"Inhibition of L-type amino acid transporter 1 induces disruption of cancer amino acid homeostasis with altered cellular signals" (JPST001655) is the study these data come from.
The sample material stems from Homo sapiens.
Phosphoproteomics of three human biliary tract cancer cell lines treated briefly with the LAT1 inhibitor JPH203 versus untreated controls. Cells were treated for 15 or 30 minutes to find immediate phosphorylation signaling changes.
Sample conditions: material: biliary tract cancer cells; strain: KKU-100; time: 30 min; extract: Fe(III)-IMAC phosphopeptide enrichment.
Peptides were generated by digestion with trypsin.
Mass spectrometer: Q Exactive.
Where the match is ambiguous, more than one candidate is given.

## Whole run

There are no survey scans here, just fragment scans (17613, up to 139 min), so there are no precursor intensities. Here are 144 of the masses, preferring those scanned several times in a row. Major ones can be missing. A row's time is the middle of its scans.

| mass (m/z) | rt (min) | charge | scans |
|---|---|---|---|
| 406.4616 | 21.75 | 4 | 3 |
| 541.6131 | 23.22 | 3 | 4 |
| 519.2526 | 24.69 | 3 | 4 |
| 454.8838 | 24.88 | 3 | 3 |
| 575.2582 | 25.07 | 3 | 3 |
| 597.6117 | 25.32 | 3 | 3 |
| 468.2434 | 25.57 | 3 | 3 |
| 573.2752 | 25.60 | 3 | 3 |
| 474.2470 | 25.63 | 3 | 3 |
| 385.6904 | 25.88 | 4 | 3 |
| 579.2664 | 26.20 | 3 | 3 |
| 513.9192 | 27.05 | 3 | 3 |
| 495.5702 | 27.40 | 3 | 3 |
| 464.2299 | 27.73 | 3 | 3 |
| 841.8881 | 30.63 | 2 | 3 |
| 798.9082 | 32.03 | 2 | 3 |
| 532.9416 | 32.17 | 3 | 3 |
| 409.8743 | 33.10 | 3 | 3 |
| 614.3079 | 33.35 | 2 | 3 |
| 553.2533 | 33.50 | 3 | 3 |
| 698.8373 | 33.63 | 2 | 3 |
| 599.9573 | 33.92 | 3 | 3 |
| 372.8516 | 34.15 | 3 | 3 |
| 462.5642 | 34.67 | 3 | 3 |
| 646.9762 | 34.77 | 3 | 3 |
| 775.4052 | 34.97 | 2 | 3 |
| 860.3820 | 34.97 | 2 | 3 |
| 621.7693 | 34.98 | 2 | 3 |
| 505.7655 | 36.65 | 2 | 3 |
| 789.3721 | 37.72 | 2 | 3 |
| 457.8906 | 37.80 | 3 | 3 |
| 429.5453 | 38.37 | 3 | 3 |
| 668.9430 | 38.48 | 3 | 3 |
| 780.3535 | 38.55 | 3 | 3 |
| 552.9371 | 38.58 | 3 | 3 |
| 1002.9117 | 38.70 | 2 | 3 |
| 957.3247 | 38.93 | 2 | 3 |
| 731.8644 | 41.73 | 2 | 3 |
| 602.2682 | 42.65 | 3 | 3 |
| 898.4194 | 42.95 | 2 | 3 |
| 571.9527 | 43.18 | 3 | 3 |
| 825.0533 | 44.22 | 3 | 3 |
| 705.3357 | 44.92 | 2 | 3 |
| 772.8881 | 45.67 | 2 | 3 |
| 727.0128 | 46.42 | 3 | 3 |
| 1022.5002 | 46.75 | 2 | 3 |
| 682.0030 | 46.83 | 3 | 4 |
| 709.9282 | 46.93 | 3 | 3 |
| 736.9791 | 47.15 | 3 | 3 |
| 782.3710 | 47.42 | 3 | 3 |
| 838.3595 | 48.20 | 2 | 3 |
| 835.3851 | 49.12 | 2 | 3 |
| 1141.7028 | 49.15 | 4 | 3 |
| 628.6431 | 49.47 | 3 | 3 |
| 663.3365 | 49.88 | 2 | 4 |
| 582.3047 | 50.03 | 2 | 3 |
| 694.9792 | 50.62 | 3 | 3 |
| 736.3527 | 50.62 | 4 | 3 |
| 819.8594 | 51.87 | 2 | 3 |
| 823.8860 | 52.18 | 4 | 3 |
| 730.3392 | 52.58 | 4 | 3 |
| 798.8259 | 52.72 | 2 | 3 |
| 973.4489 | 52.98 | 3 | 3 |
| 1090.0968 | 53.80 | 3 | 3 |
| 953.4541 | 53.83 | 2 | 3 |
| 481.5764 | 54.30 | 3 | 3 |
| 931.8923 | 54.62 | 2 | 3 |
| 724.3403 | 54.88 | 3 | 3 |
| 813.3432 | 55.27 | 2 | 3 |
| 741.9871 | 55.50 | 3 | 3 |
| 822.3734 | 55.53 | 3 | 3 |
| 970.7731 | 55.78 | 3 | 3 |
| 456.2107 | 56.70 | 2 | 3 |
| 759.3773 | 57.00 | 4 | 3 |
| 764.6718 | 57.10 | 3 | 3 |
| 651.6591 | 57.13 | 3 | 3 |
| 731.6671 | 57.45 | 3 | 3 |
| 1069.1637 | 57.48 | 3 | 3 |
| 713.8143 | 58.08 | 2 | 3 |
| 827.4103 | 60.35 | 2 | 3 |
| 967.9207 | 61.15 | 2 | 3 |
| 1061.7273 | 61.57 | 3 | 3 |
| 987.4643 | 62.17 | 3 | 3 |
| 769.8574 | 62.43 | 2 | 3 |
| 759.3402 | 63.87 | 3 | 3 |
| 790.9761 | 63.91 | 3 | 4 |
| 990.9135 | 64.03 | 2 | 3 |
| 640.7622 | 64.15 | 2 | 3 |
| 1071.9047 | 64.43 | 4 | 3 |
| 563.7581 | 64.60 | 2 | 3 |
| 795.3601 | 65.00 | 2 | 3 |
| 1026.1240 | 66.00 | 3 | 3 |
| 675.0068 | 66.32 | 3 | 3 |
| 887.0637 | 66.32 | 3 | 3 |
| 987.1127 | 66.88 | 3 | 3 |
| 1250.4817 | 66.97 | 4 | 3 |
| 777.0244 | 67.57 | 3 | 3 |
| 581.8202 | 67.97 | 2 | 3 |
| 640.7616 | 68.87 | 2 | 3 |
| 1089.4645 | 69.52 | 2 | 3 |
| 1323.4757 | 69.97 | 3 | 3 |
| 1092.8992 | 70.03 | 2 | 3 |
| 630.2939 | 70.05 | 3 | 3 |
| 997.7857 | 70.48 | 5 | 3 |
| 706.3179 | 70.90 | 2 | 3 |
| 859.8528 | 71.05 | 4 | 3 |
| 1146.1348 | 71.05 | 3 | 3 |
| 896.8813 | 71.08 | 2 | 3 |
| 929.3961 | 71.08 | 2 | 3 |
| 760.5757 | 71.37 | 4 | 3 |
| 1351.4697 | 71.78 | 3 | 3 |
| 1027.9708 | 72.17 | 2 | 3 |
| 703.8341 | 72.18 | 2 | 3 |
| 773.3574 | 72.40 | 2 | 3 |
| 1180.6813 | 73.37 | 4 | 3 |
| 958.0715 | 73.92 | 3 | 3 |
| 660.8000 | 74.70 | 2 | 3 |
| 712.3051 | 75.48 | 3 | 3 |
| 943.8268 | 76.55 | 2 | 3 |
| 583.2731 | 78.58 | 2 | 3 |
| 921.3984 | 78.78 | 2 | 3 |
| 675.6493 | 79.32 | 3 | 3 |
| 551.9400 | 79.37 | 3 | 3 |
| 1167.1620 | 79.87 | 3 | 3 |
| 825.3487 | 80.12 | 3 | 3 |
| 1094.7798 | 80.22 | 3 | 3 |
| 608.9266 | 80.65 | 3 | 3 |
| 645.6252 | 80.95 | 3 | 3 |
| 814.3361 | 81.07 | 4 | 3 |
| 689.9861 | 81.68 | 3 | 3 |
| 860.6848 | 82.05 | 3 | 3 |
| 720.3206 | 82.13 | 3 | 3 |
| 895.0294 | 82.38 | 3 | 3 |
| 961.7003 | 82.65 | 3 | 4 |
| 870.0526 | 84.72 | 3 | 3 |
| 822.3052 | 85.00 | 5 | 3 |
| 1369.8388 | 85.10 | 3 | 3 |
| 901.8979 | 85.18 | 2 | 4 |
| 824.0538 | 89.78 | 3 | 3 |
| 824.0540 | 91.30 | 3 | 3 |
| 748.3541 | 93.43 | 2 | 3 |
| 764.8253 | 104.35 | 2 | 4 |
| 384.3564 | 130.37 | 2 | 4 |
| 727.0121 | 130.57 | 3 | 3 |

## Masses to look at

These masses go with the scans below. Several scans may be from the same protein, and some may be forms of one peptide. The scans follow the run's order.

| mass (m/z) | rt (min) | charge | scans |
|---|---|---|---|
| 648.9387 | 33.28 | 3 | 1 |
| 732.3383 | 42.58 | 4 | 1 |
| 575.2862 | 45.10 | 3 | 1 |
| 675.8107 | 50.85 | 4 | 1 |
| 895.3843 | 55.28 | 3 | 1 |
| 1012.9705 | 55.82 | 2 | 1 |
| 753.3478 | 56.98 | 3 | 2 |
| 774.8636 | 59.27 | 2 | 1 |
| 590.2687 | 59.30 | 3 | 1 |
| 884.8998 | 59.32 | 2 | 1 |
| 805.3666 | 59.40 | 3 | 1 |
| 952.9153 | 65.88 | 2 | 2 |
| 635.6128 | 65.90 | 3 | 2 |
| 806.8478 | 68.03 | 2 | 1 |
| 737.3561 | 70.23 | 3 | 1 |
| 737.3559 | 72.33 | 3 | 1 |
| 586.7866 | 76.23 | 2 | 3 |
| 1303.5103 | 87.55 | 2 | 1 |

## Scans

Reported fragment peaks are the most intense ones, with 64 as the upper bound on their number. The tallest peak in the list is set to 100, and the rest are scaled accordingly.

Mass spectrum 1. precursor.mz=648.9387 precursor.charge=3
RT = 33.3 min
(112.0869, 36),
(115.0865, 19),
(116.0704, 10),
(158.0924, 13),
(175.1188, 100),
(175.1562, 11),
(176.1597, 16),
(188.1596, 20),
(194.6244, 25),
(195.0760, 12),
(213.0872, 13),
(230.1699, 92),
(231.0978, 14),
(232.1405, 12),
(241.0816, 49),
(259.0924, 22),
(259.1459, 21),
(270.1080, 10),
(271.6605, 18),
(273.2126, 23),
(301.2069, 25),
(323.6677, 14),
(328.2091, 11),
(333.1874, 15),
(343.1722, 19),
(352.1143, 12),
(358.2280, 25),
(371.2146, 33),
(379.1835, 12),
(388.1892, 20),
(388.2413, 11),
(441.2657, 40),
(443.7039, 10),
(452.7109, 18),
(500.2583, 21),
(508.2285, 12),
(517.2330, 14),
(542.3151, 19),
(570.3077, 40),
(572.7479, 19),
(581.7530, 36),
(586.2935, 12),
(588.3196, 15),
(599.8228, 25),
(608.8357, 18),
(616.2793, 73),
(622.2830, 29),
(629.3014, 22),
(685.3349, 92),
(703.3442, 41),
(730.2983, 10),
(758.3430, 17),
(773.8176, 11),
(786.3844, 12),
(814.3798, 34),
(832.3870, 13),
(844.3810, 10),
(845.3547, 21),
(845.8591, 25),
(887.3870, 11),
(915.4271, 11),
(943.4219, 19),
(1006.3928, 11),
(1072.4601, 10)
Fragment matches: {"y1 +R": 175.1188, "y3 +GR": 388.2413, "y3(2+)": 194.6244, "y4(2+) +E": 259.1459, "y5(2+) +E": 323.6677, "y6(2+) +E": 388.1892, "y7(2+) +E": 452.7109, "y8(2+) +E": 517.2330, "y9(2+) +E": 581.7530, "b1 +(tmt)-A": 301.2069, "b2 +G": 358.2280, "y1-NH3": 158.0924, "y3-NH3": 371.2146, "y4-NH3": 500.2583, "y5-NH3": 629.3014, "y6-NH3": 758.3430, "y6-H2O(2+)": 379.1835, "y7-NH3": 887.3870, "y7-H2O(2+)": 443.7039, "y8-H2O(2+)": 508.2285, "y9-H2O(2+)": 572.7479, "y13-H3PO4(2+)": 773.8176, "b3-H3PO4": 441.2657, "b4-H3PO4": 570.3077, "b5-H3PO4": 685.3349, "b6-H3PO4": 814.3798, "b7-H3PO4": 943.4219, "b8-H3PO4": 1072.4601, "a1": 273.2126, "precursor-H3PO4(3+)": 616.2793, "internal-EE-CO": 231.0978, "internal-EE-H2O": 241.0816, "internal-EE": 259.0924, "internal-EGR": 343.1722, "imm(R-NH3)": 112.0869, "intact tag": 230.1699}
Putative peptide: (tmt)-AGT(ph)EDEEEEEEGRR
Confidence: secure, 99%

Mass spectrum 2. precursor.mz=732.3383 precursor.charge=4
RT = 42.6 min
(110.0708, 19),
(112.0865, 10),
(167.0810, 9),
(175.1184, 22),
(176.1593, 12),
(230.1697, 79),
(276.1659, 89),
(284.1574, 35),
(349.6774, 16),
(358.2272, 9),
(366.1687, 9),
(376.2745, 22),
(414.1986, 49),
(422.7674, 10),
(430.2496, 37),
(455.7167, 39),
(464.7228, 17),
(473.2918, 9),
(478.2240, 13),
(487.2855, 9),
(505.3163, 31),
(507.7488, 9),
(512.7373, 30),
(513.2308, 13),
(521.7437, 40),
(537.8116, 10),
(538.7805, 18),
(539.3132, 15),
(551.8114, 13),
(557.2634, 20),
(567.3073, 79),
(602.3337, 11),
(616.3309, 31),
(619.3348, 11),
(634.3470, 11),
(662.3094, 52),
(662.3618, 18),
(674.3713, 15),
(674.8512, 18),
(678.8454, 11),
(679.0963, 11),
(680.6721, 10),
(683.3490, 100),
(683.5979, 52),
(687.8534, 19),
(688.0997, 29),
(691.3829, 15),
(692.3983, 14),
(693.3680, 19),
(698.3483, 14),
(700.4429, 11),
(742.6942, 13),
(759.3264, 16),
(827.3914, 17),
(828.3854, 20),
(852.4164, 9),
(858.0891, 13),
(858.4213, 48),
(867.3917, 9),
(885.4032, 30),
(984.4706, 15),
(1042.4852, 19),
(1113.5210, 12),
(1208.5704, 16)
Fragment matches: {"y1 +K(tmt)": 376.2745, "y2 +E": 505.3163, "y4 +AD": 691.3829, "y7(2+) +RND": 538.7805, "b1 +(tmt)-Q": 358.2272, "b3(2+) +K(tmt)E": 422.7674, "b4(2+) +E": 487.2855, "b5(2+) +E": 551.8114, "b6(2+) +E": 616.3309, "y3-H2O": 602.3337, "b8-H3PO4(2+)": 693.3680, "imm(R-NH3)": 112.0865, "intact tag": 230.1697}
Putative peptide: (tmt)-QK(tmt)EEEEAT(ph)AS(ph)ERNDADEK(tmt)
Confidence: probable, 90%

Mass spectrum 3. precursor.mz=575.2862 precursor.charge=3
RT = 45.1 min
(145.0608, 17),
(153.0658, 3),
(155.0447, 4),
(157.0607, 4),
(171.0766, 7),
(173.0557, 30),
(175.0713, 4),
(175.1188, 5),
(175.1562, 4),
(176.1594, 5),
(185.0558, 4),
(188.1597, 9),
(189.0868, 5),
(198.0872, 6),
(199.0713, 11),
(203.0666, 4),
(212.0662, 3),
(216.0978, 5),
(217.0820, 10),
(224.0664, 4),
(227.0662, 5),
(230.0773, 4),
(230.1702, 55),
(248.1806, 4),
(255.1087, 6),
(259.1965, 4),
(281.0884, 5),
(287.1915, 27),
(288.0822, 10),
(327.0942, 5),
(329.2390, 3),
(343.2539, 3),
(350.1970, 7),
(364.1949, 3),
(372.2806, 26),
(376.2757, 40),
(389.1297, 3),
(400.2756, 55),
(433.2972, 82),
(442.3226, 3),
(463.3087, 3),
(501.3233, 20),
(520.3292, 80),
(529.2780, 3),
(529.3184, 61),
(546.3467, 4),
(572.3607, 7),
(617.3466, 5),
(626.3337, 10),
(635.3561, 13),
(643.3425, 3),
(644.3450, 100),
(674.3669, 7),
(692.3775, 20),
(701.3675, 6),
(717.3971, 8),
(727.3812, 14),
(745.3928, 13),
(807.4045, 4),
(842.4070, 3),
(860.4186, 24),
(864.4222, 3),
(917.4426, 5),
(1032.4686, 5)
Fragment matches: {"y1 +K(tmt)": 376.2757, "y2 +G": 433.2972, "y3 +S": 520.3292, "y4 +D": 635.3561, "y5 +G": 692.3775, "y6 +D": 807.4045, "y7 +G": 864.4222, "b1 +(tmt)-G": 287.1915, "b2 +L": 400.2756, "b3 +E": 529.3184, "b4 +D": 644.3450, "b5 +T": 745.3928, "b6 +D": 860.4186, "b7 +G": 917.4426, "b8 +D": 1032.4686, "y4-H2O": 617.3466, "y5-H2O": 674.3669, "b4-H2O": 626.3337, "b5-H2O": 727.3812, "b6-H2O": 842.4070, "a1": 259.1965, "a2": 372.2806, "a3": 501.3233, "a5": 717.3971, "internal-SG": 145.0608, "internal-DG": 173.0557, "internal-DS-CO": 175.0713, "internal-DS-H2O": 185.0558, "internal-DT-CO": 189.0868, "internal-DT-H2O": 199.0713, "internal-DS": 203.0666, "internal-DT": 217.0820, "internal-GDG": 230.0773, "internal-DGD": 288.0822, "internal-DTDG": 389.1297, "intact tag": 230.1702}
Putative peptide: (tmt)-GLEDTDGDGDSGK(tmt)
Confidence: secure, 99%

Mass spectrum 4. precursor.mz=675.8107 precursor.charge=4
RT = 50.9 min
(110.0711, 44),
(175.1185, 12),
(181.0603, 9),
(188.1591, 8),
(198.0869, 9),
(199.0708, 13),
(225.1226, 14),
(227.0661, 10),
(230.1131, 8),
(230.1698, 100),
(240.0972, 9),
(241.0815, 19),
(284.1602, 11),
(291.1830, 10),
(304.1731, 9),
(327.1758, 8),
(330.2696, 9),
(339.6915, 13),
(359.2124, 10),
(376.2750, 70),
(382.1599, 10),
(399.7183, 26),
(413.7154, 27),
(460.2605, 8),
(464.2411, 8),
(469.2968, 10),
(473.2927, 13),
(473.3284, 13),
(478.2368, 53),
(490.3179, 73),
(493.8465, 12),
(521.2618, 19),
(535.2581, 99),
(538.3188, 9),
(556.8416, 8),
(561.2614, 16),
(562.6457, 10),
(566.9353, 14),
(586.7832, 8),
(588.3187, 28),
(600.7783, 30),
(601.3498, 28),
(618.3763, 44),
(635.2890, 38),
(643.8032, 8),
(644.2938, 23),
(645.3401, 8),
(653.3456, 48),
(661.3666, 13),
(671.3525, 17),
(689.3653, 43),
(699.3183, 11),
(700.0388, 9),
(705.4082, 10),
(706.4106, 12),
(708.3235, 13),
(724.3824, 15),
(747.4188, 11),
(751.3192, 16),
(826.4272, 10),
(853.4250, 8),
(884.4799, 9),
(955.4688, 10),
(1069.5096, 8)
Fragment matches: {"y1 +K(tmt)": 376.2750, "y2 +N": 490.3179, "y3 +Q": 618.3763, "y4 +E": 747.4188, "b1 +(tmt)-E": 359.2124, "b2 +T": 460.2605, "b3 +Q": 588.3187, "b4 +T": 689.3653, "b5 +H": 826.4272, "b5(2+)": 413.7154, "b6 +E": 955.4688, "b6(2+)": 478.2368, "b7 +N": 1069.5096, "b7(2+)": 535.2581, "b8(2+) +M": 600.7783, "b9(2+) +S": 644.2938, "b10(2+) +Q": 708.3235, "y2-NH3": 473.2927, "y3-NH3": 601.3498, "b4-H2O": 671.3525, "b9-H2O(2+)": 635.2890, "b10-H2O(2+)": 699.3183, "a4": 661.3666, "internal-TQ": 230.1131, "imm(H)": 110.0711, "intact tag": 230.1698}
Putative peptide: (tmt)-ETQTHENMSQLS(ph)EEEQNK(tmt)
Confidence: favoured, 80%
Next best: (tmt)-ETQTHENMS(ph)QLSEEEQNK(tmt), outside chance, 20%

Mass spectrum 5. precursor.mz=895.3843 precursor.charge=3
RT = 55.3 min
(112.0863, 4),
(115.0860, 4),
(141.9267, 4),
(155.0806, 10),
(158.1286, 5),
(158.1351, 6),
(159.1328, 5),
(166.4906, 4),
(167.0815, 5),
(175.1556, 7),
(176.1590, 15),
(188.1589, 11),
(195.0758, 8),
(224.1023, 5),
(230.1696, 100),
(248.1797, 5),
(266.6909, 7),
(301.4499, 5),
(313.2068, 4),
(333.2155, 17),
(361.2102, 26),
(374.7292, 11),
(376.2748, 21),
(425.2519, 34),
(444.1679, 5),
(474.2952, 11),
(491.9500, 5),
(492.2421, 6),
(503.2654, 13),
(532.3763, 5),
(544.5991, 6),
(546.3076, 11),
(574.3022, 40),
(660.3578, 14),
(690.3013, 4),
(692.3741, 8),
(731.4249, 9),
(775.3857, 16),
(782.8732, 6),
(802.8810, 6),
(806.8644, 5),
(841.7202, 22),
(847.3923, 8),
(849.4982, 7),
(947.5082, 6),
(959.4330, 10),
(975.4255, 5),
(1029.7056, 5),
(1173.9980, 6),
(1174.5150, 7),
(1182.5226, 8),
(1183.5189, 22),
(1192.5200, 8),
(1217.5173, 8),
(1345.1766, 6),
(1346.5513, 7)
Fragment matches: {"y1 +K(tmt)": 376.2748, "y2 +R": 532.3763, "y2(2+)": 266.6909, "y4(2+) +SE": 374.7292, "y5 +T": 849.4982, "y5(2+)": 425.2519, "b1 +(tmt)-M": 361.2102, "b2 +L": 474.2952, "b4 +GE": 660.3578, "b5 +D": 775.3857, "y4-NH3": 731.4249, "b7-H3PO4": 959.4330, "b9-H3PO4": 1217.5173, "b10-H3PO4": 1346.5513, "a1": 333.2155, "imm(R-NH3)": 112.0863, "intact tag": 230.1696}
Putative peptide: (tmt)-MLGEDS(ph)DEEEEM(ox)DTSERK(tmt)
Confidence: secure, 99%

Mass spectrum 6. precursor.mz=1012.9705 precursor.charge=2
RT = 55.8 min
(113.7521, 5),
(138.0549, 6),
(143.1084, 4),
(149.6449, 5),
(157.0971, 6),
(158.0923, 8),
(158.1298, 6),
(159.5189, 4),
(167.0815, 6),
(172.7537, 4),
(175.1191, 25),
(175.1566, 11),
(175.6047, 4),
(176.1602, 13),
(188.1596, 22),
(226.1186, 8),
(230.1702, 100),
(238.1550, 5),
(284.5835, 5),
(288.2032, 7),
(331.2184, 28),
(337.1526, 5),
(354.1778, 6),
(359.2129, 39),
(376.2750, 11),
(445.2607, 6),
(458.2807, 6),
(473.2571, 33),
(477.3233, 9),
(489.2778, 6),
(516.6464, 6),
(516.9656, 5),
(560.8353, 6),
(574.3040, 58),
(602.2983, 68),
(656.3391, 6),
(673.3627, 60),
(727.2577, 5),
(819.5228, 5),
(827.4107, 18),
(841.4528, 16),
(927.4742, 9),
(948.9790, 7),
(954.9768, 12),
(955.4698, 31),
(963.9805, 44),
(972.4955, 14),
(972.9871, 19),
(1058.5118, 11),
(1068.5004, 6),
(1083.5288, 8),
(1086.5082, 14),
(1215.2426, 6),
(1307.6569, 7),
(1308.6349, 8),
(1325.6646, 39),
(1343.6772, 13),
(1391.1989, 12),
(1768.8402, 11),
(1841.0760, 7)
Fragment matches: {"y1 +R": 175.1191, "y2 +L": 288.2032, "y4 +NS": 489.2778, "y6 +PS": 673.3627, "b1 +(tmt)-E": 359.2129, "b2 +N": 473.2571, "b3 +E": 602.2983, "b5 +PQ": 827.4107, "b6 +Q": 955.4698, "b7 +M": 1086.5082, "y1-NH3": 158.0923, "y6-NH3": 656.3391, "y8-H3PO4": 841.4528, "y9-H3PO4": 972.4955, "y12-H3PO4": 1325.6646, "b7-H2O": 1068.5004, "a1": 331.2184, "a2": 445.2607, "a3": 574.3040, "a6": 927.4742, "a7": 1058.5118, "precursor-H3PO4(2+)": 963.9805, "internal-PQ": 226.1186, "internal-PQQ": 354.1778, "intact tag": 230.1702}
Putative peptide: (tmt)-ENEPQQMVS(ph)PSNSLR
Confidence: secure, 99%

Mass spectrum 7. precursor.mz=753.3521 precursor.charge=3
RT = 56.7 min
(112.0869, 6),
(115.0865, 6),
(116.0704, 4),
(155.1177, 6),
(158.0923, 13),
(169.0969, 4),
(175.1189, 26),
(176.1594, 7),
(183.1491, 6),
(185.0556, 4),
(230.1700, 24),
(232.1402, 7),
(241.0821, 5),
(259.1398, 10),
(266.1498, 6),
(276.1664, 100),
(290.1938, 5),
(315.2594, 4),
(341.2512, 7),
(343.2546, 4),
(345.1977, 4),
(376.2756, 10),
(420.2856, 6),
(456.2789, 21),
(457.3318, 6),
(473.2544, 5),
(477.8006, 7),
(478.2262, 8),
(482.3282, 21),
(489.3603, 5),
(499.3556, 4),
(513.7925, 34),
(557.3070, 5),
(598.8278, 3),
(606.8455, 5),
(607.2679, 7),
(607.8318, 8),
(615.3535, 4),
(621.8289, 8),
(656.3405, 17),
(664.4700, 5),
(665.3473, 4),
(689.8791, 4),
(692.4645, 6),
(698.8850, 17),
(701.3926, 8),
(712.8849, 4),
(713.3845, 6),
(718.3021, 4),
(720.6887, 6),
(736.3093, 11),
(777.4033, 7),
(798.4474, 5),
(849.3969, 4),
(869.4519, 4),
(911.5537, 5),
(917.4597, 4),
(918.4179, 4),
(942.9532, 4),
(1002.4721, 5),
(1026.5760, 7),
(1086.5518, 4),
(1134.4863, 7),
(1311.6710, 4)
Fragment matches: {"y1 +R": 175.1189, "y2 +T": 276.1664, "y4 +SD": 478.2262, "y5 +E": 607.2679, "y6 +E": 736.3093, "y7 +I": 849.3969, "b1 +(tmt)-L": 343.2546, "b2 +R": 499.3556, "b6": 911.5537, "b6(2+)": 456.2789, "b7 +D": 1026.5760, "b7(2+)": 513.7925, "b8(2+) +S": 557.3070, "b9(2+) +E": 621.8289, "y1-NH3": 158.0923, "y2-NH3": 259.1398, "y6-H2O": 718.3021, "y8-H3PO4": 918.4179, "y10-H3PO4": 1134.4863, "b2-NH3": 482.3282, "b3-NH3(2+)": 290.1938, "b4-NH3": 692.4645, "b10-H3PO4": 1311.6710, "b10-H3PO4(2+)": 656.3405, "b11-H3PO4(2+)": 712.8849, "b12-H3PO4(2+)": 777.4033, "b15-H3PO4(2+)": 942.9532, "a1": 315.2594, "precursor-H3PO4(3+)": 720.6887, "imm(R-NH3)": 112.0869, "intact tag": 230.1700, "b11-H3PO4(2+) iso1": 713.3845}
Putative peptide: (tmt)-LRPISDDSES(ph)IEESDTR
Confidence: secure, 99%

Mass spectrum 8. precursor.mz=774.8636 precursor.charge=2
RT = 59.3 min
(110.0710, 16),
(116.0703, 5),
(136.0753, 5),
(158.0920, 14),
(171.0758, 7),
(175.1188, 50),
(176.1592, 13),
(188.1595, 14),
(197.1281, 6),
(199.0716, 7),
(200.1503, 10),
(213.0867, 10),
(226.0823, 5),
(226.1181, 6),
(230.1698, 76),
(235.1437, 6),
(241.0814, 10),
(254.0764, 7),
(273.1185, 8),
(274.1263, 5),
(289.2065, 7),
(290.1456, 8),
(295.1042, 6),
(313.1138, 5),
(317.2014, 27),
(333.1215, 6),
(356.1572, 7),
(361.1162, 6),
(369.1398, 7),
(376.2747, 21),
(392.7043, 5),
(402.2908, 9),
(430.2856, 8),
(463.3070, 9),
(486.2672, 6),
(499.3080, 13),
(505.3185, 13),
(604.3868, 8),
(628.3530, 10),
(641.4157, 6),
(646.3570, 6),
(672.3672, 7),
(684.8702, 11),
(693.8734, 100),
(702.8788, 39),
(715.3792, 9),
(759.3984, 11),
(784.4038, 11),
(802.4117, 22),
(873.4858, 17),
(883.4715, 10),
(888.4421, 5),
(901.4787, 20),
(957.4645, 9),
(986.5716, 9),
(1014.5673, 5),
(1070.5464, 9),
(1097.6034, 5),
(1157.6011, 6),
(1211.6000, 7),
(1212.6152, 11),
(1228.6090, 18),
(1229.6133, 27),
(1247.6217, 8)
Fragment matches: {"y1 +R": 175.1188, "y2 +D": 290.1456, "b1 +(tmt)-S": 317.2014, "b2 +L": 430.2856, "b4 +SE": 646.3570, "y1-NH3": 158.0920, "y2-NH3": 273.1185, "y4-CH4SO": 486.2672, "y6-CH4SO": 672.3672, "b3-H2O": 499.3080, "b4-H2O": 628.3530, "b5-H3PO4": 715.3792, "b6-H3PO4": 802.4117, "b7-H3PO4": 901.4787, "b8-H3PO4": 1014.5673, "a1": 289.2065, "a2": 402.2908, "intact tag": 230.1698}
Putative peptide: (tmt)-SLSES(ph)SVIM(ox)DR
Confidence: outside chance, 35%
Next best: (tmt)-SLS(ph)ESSVIM(ox)DR, outside chance, 30%; (tmt)-SLSESS(ph)VIM(ox)DR, outside chance, 30%

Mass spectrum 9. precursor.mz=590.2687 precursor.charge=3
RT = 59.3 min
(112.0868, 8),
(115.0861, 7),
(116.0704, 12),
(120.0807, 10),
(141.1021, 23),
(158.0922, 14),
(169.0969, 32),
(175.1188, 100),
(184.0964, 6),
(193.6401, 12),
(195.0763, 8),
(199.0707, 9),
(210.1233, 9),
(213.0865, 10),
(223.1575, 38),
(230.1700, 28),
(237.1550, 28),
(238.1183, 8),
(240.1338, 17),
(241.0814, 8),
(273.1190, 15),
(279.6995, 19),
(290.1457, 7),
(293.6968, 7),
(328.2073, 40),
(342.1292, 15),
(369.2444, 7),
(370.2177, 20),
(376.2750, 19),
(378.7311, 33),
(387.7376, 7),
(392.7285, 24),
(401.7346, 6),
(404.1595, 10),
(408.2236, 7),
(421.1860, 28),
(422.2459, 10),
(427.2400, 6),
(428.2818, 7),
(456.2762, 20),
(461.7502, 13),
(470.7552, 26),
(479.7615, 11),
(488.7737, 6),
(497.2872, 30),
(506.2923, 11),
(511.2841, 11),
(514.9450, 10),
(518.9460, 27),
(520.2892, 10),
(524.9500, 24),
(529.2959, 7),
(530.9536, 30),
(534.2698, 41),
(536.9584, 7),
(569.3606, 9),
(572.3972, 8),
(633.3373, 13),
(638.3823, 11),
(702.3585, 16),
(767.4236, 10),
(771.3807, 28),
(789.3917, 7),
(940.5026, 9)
Fragment matches: {"y1 +R": 175.1188, "y2 +D": 290.1457, "y3 +M": 421.1860, "y4 +I": 534.2698, "y5 +V": 633.3373, "b1(2+) +(tmt)-R": 193.6401, "b2(2+) +S": 237.1550, "b3(2+) +L": 293.6968, "y1-NH3": 158.0922, "y2-NH3": 273.1190, "y3-NH3": 404.1595, "y6-H3PO4": 702.3585, "y7-H3PO4": 789.3917, "b2-NH3": 456.2762, "b3-NH3": 569.3606, "b4-H3PO4(2+)": 328.2073, "b5-H3PO4(2+)": 392.7285, "imm(R-NH3)": 112.0868, "intact tag": 230.1700}
Putative peptide: (tmt)-RSLS(ph)ESS(ph)VIMDR
Confidence: probable, 90%
Next best: (tmt)-RSLS(ph)ES(ph)SVIMDR, outside chance, 10%

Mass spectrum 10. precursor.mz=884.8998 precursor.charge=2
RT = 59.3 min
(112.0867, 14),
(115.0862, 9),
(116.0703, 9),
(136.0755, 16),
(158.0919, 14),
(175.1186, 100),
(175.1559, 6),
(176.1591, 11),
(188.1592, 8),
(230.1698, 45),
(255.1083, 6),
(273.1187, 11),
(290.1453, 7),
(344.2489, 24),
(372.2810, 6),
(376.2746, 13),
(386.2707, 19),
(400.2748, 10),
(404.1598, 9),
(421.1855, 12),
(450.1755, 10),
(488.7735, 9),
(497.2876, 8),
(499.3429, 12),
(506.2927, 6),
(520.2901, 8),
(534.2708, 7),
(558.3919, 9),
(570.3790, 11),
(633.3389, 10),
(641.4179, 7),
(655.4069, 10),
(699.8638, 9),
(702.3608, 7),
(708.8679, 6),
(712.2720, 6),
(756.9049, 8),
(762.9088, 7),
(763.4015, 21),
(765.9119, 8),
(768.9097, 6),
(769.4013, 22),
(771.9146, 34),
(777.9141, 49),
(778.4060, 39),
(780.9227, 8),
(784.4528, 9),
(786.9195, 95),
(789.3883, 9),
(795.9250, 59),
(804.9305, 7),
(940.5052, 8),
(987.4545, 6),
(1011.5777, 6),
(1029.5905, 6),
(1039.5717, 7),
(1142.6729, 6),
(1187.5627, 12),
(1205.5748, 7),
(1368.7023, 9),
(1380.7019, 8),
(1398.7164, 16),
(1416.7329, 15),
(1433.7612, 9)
Fragment matches: {"y1 +R": 175.1186, "y2 +D": 290.1453, "y3 +M": 421.1855, "y4 +I": 534.2708, "y5 +V": 633.3389, "b1 +(tmt)-R": 386.2707, "y1-NH3": 158.0919, "y2-NH3": 273.1187, "y3-NH3": 404.1598, "y6-H3PO4": 702.3608, "y7-H3PO4": 789.3883, "b4-H3PO4": 655.4069, "b5-H3PO4": 784.4528, "a3": 558.3919, "imm(R-NH3)": 112.0867, "intact tag": 230.1698}
Putative peptide: (tmt)-RSLS(ph)ESS(ph)VIMDR
Confidence: uncertain, 45%
Next best: (tmt)-RS(ph)LSESS(ph)VIMDR, uncertain, 40%; (tmt)-RSLS(ph)ES(ph)SVIMDR, outside chance, 5%

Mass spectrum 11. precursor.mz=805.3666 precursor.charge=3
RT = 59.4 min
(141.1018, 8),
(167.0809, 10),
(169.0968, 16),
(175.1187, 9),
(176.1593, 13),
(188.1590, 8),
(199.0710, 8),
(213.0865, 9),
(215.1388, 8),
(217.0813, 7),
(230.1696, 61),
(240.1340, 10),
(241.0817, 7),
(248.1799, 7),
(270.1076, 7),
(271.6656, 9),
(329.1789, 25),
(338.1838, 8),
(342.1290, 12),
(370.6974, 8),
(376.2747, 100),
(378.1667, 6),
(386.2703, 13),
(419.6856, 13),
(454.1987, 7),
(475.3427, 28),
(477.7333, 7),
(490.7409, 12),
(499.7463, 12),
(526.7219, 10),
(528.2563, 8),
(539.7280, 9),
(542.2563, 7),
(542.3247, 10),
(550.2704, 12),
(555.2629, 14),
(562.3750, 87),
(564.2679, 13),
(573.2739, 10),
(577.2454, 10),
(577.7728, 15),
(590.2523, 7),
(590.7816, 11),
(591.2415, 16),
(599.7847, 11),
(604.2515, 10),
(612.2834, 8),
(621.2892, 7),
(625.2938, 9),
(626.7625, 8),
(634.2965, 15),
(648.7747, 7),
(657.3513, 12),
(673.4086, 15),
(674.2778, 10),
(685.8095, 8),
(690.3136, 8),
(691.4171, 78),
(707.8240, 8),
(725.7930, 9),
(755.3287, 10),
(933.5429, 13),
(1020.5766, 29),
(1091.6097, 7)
Fragment matches: {"y1 +K(tmt)": 376.2747, "y2 +V": 475.3427, "y3 +S": 562.3750, "y4 +E": 691.4171, "y6 +EI": 933.5429, "y7 +S": 1020.5766, "y8 +A": 1091.6097, "b1 +(tmt)-R": 386.2703, "b4 +S(ph)SD": 755.3287, "b4(2+)": 378.1667, "y4-H2O": 673.4086, "b3-H3PO4": 542.3247, "b3-H3PO4(2+)": 271.6656, "b4-H3PO4": 657.3513, "b4-H3PO4(2+)": 329.1789, "b5-H3PO4(2+)": 419.6856, "b10-H3PO4(2+)": 648.7747, "internal-SE-H2O": 199.0710, "internal-SE": 217.0813, "intact tag": 230.1696}
Putative peptide: (tmt)-RS(ph)SDT(ph)SGNEASEIESVK(tmt)
Confidence: uncertain, 45%
Next best: (tmt)-RSS(ph)DT(ph)SGNEASEIESVK(tmt), uncertain, 45%

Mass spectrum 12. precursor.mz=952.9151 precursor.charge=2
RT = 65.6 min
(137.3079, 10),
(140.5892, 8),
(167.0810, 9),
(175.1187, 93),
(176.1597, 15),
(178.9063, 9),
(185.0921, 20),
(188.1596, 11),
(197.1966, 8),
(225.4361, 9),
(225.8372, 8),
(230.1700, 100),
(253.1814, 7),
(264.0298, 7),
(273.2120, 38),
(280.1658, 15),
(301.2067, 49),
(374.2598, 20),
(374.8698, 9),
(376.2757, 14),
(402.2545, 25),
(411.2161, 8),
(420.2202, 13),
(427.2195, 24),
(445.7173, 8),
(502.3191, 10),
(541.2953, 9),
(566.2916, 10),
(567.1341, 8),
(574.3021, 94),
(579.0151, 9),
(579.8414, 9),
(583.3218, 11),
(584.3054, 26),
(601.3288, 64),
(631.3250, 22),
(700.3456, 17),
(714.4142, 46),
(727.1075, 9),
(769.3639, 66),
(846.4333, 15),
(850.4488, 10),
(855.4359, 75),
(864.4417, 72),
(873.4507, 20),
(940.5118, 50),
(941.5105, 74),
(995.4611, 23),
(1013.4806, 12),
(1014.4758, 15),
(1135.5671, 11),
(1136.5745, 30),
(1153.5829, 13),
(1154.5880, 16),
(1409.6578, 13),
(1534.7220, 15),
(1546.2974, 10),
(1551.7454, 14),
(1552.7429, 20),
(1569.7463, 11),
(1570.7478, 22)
Fragment matches: {"y1 +R": 175.1187, "y5": 601.3288, "y6 +L": 714.4142, "y8 +PE": 940.5118, "b1 +(tmt)-A": 301.2067, "b2 +T": 402.2545, "b4 +GD": 574.3021, "b5 +G": 631.3250, "y5-H2O": 583.3218, "y5-NH3": 584.3054, "b6-H3PO4": 700.3456, "a1": 273.2120, "a2": 374.2598, "internal-ELPS": 427.2195, "intact tag": 230.1700}
Putative peptide: (tmt)-ATGDGS(ph)S(ph)PELPSLER
Confidence: secure, 99%

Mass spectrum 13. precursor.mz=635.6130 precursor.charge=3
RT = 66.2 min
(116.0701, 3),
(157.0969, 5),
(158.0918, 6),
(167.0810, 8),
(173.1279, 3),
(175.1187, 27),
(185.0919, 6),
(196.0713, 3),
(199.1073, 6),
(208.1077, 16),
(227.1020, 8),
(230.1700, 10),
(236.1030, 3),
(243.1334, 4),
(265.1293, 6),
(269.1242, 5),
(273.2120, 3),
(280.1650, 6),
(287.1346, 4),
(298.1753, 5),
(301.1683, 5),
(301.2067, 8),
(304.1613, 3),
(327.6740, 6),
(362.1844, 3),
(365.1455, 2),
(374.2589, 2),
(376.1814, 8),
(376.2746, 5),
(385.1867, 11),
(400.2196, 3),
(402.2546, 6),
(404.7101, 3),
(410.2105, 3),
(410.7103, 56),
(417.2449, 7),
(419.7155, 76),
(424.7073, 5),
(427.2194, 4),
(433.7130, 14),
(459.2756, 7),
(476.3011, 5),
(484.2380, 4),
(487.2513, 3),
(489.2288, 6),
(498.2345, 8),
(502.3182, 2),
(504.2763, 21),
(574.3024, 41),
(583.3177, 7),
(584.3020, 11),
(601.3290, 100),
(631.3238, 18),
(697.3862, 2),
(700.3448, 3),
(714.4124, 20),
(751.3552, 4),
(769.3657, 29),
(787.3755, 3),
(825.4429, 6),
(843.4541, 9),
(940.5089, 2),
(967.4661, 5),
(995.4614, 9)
Same neutral mass as scan 12, in a different charge state. Shared peaks include scan 12's b1, b2, b4, b5, y1, y5, y6 and y8.
Fragment matches: {"y1 +R": 175.1187, "y2 +E": 304.1613, "y3 +L": 417.2449, "y4 +S": 504.2763, "y5 +P": 601.3290, "y5(2+)": 301.1683, "y6 +L": 714.4124, "y7 +E": 843.4541, "y8 +P": 940.5089, "b1 +(tmt)-A": 301.2067, "b2 +T": 402.2546, "b3 +G": 459.2756, "b4 +D": 574.3024, "b5 +G": 631.3238, "y1-NH3": 158.0918, "y2-NH3": 287.1346, "y3-NH3": 400.2196, "y4-NH3": 487.2513, "y5-H2O": 583.3177, "y5-NH3": 584.3020, "y6-NH3": 697.3862, "y7-H2O": 825.4429, "b6-H3PO4": 700.3448, "a1": 273.2120, "a2": 374.2589, "internal-PS-CO": 157.0969, "internal-PS-H2O": 167.0810, "internal-PS": 185.0919, "internal-PE-CO": 199.1073, "internal-PE": 227.1020, "internal-EL": 243.1334, "internal-LPS-H2O": 280.1650, "internal-LPS": 298.1753, "internal-ELPS": 427.2194, "intact tag": 230.1700}
Putative peptide: (tmt)-ATGDGS(ph)S(ph)PELPSLER
Confidence: secure, 99%

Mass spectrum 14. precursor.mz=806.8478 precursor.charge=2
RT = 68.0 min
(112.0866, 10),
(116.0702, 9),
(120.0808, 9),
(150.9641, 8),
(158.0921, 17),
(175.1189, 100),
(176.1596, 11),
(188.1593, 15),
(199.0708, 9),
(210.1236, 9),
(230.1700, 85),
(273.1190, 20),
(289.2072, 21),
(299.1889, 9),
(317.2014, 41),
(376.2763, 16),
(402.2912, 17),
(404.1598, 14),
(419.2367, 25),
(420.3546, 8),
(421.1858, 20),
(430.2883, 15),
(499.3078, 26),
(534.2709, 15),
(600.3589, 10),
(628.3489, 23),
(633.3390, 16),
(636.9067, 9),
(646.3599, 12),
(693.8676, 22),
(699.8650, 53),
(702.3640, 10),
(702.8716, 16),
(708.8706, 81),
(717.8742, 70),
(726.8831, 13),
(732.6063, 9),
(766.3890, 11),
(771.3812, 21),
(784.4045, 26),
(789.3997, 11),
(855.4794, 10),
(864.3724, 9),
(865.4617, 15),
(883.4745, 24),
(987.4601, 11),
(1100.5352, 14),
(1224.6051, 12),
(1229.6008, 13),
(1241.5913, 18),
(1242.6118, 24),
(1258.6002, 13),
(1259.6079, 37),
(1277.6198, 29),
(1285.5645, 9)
Against scan 9, the neutral mass is about 156.10 Da lighter. Recurring here: that scan's y1, y3, y4 and y5.
Fragment matches: {"y1 +R": 175.1189, "y3 +MD": 421.1858, "y4 +I": 534.2709, "y5 +V": 633.3390, "b1 +(tmt)-S": 317.2014, "b2 +L": 430.2883, "y1-NH3": 158.0921, "y2-NH3": 273.1190, "y3-NH3": 404.1598, "y6-H3PO4": 702.3640, "y7-H3PO4": 789.3997, "b3-H3PO4": 499.3078, "b4-H3PO4": 628.3489, "a1": 289.2072, "a2": 402.2912, "imm(R-NH3)": 112.0866, "intact tag": 230.1700}
Putative peptide: (tmt)-SLS(ph)ESS(ph)VIMDR
Confidence: uncertain, 60%
Next best: (tmt)-SLSES(ph)S(ph)VIMDR, outside chance, 25%; (tmt)-SLS(ph)ES(ph)SVIMDR, outside chance, 10%

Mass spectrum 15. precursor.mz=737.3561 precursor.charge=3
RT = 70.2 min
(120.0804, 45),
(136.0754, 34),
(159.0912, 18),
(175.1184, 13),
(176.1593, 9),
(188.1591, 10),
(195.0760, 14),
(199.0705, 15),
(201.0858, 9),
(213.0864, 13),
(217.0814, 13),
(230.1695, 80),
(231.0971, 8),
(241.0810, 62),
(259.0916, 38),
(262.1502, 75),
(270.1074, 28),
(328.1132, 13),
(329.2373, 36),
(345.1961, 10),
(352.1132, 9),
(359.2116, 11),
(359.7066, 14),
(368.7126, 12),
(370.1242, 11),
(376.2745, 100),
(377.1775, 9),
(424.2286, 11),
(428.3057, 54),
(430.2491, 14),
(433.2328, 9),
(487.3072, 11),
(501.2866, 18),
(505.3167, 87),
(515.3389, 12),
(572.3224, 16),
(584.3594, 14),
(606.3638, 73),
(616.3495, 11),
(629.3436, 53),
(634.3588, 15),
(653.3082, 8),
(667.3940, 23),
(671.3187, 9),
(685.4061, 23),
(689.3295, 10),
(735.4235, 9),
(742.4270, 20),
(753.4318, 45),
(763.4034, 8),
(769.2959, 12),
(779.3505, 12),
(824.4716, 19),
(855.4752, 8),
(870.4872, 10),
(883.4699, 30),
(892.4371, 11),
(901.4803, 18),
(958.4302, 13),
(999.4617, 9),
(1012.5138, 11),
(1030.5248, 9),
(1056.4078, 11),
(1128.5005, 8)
Fragment matches: {"y1 +K(tmt)": 376.2745, "y2 +E": 505.3167, "y3 +T": 606.3638, "y4 +F": 753.4318, "y5 +A": 824.4716, "b1 +(tmt)-V": 329.2373, "b2 +V": 428.3057, "b3 +S": 515.3389, "b7": 999.4617, "b8 +E": 1128.5005, "y2-H2O": 487.3072, "y4-H2O": 735.4235, "b4-H3PO4": 584.3594, "b5-H3PO4": 685.4061, "b7-H3PO4": 901.4803, "b8-H3PO4": 1030.5248, "internal-SE-H2O": 199.0705, "internal-EA": 201.0858, "internal-TE-H2O": 213.0864, "internal-SE": 217.0814, "internal-TE": 231.0971, "internal-EE-H2O": 241.0810, "internal-EE": 259.0916, "imm(F)": 120.0804, "intact tag": 230.1695}
Putative peptide: (tmt)-VVSS(ph)TSEEEEAFTEK(tmt)
Confidence: uncertain, 55%
Next best: (tmt)-VVSST(ph)SEEEEAFTEK(tmt), outside chance, 25%; (tmt)-VVSSTS(ph)EEEEAFTEK(tmt), outside chance, 15%

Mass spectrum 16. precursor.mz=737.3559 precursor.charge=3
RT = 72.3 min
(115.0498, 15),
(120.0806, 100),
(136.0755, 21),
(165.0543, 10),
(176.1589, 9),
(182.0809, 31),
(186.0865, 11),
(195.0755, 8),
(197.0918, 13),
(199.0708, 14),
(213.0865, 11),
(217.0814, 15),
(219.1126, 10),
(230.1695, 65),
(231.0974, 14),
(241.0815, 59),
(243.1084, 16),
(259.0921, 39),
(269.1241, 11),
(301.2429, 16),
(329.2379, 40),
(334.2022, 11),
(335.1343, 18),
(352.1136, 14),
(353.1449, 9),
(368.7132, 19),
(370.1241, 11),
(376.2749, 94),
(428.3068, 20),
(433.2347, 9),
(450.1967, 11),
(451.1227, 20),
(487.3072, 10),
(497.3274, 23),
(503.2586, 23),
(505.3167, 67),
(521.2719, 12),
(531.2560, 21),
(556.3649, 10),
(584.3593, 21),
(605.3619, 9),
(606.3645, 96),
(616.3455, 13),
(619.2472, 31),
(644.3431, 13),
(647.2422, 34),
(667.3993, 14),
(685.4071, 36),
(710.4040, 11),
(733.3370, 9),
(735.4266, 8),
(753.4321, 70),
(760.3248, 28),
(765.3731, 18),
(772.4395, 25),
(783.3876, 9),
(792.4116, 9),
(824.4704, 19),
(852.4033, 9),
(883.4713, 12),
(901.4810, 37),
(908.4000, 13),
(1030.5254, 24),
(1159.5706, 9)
Fragment matches: {"y1 +K(tmt)": 376.2749, "y2 +E": 505.3167, "y3 +T": 606.3645, "y4 +F": 753.4321, "y5 +A": 824.4704, "b1 +(tmt)-V": 329.2379, "b2 +V": 428.3068, "b5 +S(ph)ST": 783.3876, "y2-H2O": 487.3072, "y4-H2O": 735.4266, "b3-H3PO4": 497.3274, "b4-H3PO4": 584.3593, "b5-H3PO4": 685.4071, "b5-H2O": 765.3731, "b6-H3PO4": 772.4395, "b6-H2O": 852.4033, "b7-H3PO4": 901.4810, "b8-H3PO4": 1030.5254, "b9-H3PO4": 1159.5706, "a1": 301.2429, "internal-SE-H2O": 199.0708, "internal-TE-H2O": 213.0865, "internal-SE": 217.0814, "internal-AF": 219.1126, "internal-TE": 231.0974, "internal-EE-H2O": 241.0815, "internal-EE": 259.0921, "imm(F)": 120.0806, "intact tag": 230.1695}
Putative peptide: (tmt)-VVS(ph)STSEEEEAFTEK(tmt)
Confidence: probable, 90%
Next best: (tmt)-VVSS(ph)TSEEEEAFTEK(tmt), outside chance, 5%

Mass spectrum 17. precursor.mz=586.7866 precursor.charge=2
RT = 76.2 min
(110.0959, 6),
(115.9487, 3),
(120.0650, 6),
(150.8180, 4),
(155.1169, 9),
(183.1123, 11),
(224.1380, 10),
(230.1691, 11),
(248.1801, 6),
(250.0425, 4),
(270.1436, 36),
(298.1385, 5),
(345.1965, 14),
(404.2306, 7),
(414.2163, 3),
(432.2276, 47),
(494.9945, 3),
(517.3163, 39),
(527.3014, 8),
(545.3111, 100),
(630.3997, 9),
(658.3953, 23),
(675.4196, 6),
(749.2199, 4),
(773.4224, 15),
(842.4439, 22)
Fragment matches: {"y1 +T": 120.0650, "b1 +(tmt)-D": 345.1965, "b2 +S": 432.2276, "b3 +L": 545.3111, "b4 +I": 658.3953, "b5 +D": 773.4224, "b2-H2O": 414.2163, "b3-H2O": 527.3014, "b6-H3PO4": 842.4439, "a2": 404.2306, "a3": 517.3163, "a4": 630.3997, "intact tag": 230.1691}
Putative peptide: (tmt)-DSLIDS(ph)LT
Confidence: secure, 98%

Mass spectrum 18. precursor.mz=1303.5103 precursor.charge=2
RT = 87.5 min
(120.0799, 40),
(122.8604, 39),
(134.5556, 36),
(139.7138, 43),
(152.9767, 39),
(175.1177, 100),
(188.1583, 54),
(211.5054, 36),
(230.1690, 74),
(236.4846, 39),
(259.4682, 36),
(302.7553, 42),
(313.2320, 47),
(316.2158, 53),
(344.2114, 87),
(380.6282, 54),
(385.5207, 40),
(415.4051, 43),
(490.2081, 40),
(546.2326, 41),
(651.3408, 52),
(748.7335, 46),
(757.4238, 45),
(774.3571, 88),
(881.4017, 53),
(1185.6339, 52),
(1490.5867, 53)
Fragment matches: {"y1 +R": 175.1177, "y5": 651.3408, "y7 +DD": 881.4017, "b1 +(tmt)-N": 344.2114, "b4 +WED": 774.3571, "y12-H3PO4": 1490.5867, "a1": 316.2158, "imm(F)": 120.0799, "intact tag": 230.1690}
Putative peptide: (tmt)-NWEDEDFYDS(ph)DDDTFLDR
Confidence: favoured, 75%
Next best: (tmt)-NWEDEDFY(ph)DSDDDTFLDR, outside chance, 15%

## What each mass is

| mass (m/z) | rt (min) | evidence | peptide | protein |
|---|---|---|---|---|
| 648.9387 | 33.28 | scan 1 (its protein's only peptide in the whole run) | (tmt)-AGT(ph)EDEEEEEEGRR | PSMG1 (rests on one peptide) |
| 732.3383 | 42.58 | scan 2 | (tmt)-QK(tmt)EEEEAT(ph)AS(ph)ERNDADEK(tmt) | GPATCH4 |
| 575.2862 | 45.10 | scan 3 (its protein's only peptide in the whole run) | (tmt)-GLEDTDGDGDSGK(tmt) | DDX51 (rests on one peptide) |
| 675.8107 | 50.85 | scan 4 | (tmt)-ETQTHENMSQLS(ph)EEEQNK(tmt) (site uncertain) | SLC4A1AP |
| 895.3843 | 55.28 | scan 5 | (tmt)-MLGEDS(ph)DEEEEM(ox)DTSERK(tmt) | SLC4A1AP |
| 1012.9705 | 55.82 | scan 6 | (tmt)-ENEPQQMVS(ph)PSNSLR | ZNF106 |
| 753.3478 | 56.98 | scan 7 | (tmt)-LRPISDDSES(ph)IEESDTR | CENPU |
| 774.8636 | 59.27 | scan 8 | (tmt)-SLSES(ph)SVIM(ox)DR (site uncertain) | ZNF106 |
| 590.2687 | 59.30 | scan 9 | (tmt)-RSLS(ph)ESS(ph)VIMDR (site uncertain) | ZNF106 |
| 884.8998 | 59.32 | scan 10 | (tmt)-RSLS(ph)ESS(ph)VIMDR (site uncertain) | ZNF106 |
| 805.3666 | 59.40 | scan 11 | (tmt)-RS(ph)SDT(ph)SGNEASEIESVK(tmt) (site uncertain) | CENPU |
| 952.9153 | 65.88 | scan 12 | (tmt)-ATGDGS(ph)S(ph)PELPSLER | ZNF106 |
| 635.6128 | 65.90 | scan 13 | (tmt)-ATGDGS(ph)S(ph)PELPSLER | ZNF106 |
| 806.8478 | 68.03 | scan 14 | (tmt)-SLS(ph)ESS(ph)VIMDR (site uncertain) | ZNF106 |
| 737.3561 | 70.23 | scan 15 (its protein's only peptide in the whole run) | (tmt)-VVSS(ph)TSEEEEAFTEK(tmt) (site uncertain) | OXR1 (rests on one peptide) |
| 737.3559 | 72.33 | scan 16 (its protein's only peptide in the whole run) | (tmt)-VVS(ph)STSEEEEAFTEK(tmt) (site uncertain) | OXR1 (rests on one peptide) |
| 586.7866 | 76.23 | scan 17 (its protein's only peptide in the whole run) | (tmt)-DSLIDS(ph)LT | EIF6 (rests on one peptide) |
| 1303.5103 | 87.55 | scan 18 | (tmt)-NWEDEDFYDS(ph)DDDTFLDR (site uncertain) | SLC4A1AP |

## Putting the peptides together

- Scans 4, 5 and 18: 3 peptides of Kanadaptin (SLC4A1AP, Q9BWU0). These scans cover residues 253-270, 403-420 and 647-664 of its 742 residues.
- Scans 6, 8, 9, 10, 12, 13 and 14: 4 peptides of Zinc finger protein 106 (ZNF106, Q9H2Y7). These scans cover residues 858-869, 885-899 and 1020-1034 of its 1883 residues.
- Scans 7 and 11: 2 peptides of Centromere protein U (CENPU, Q71F23). These scans cover residues 106-122 and 132-148 of its 418 residues.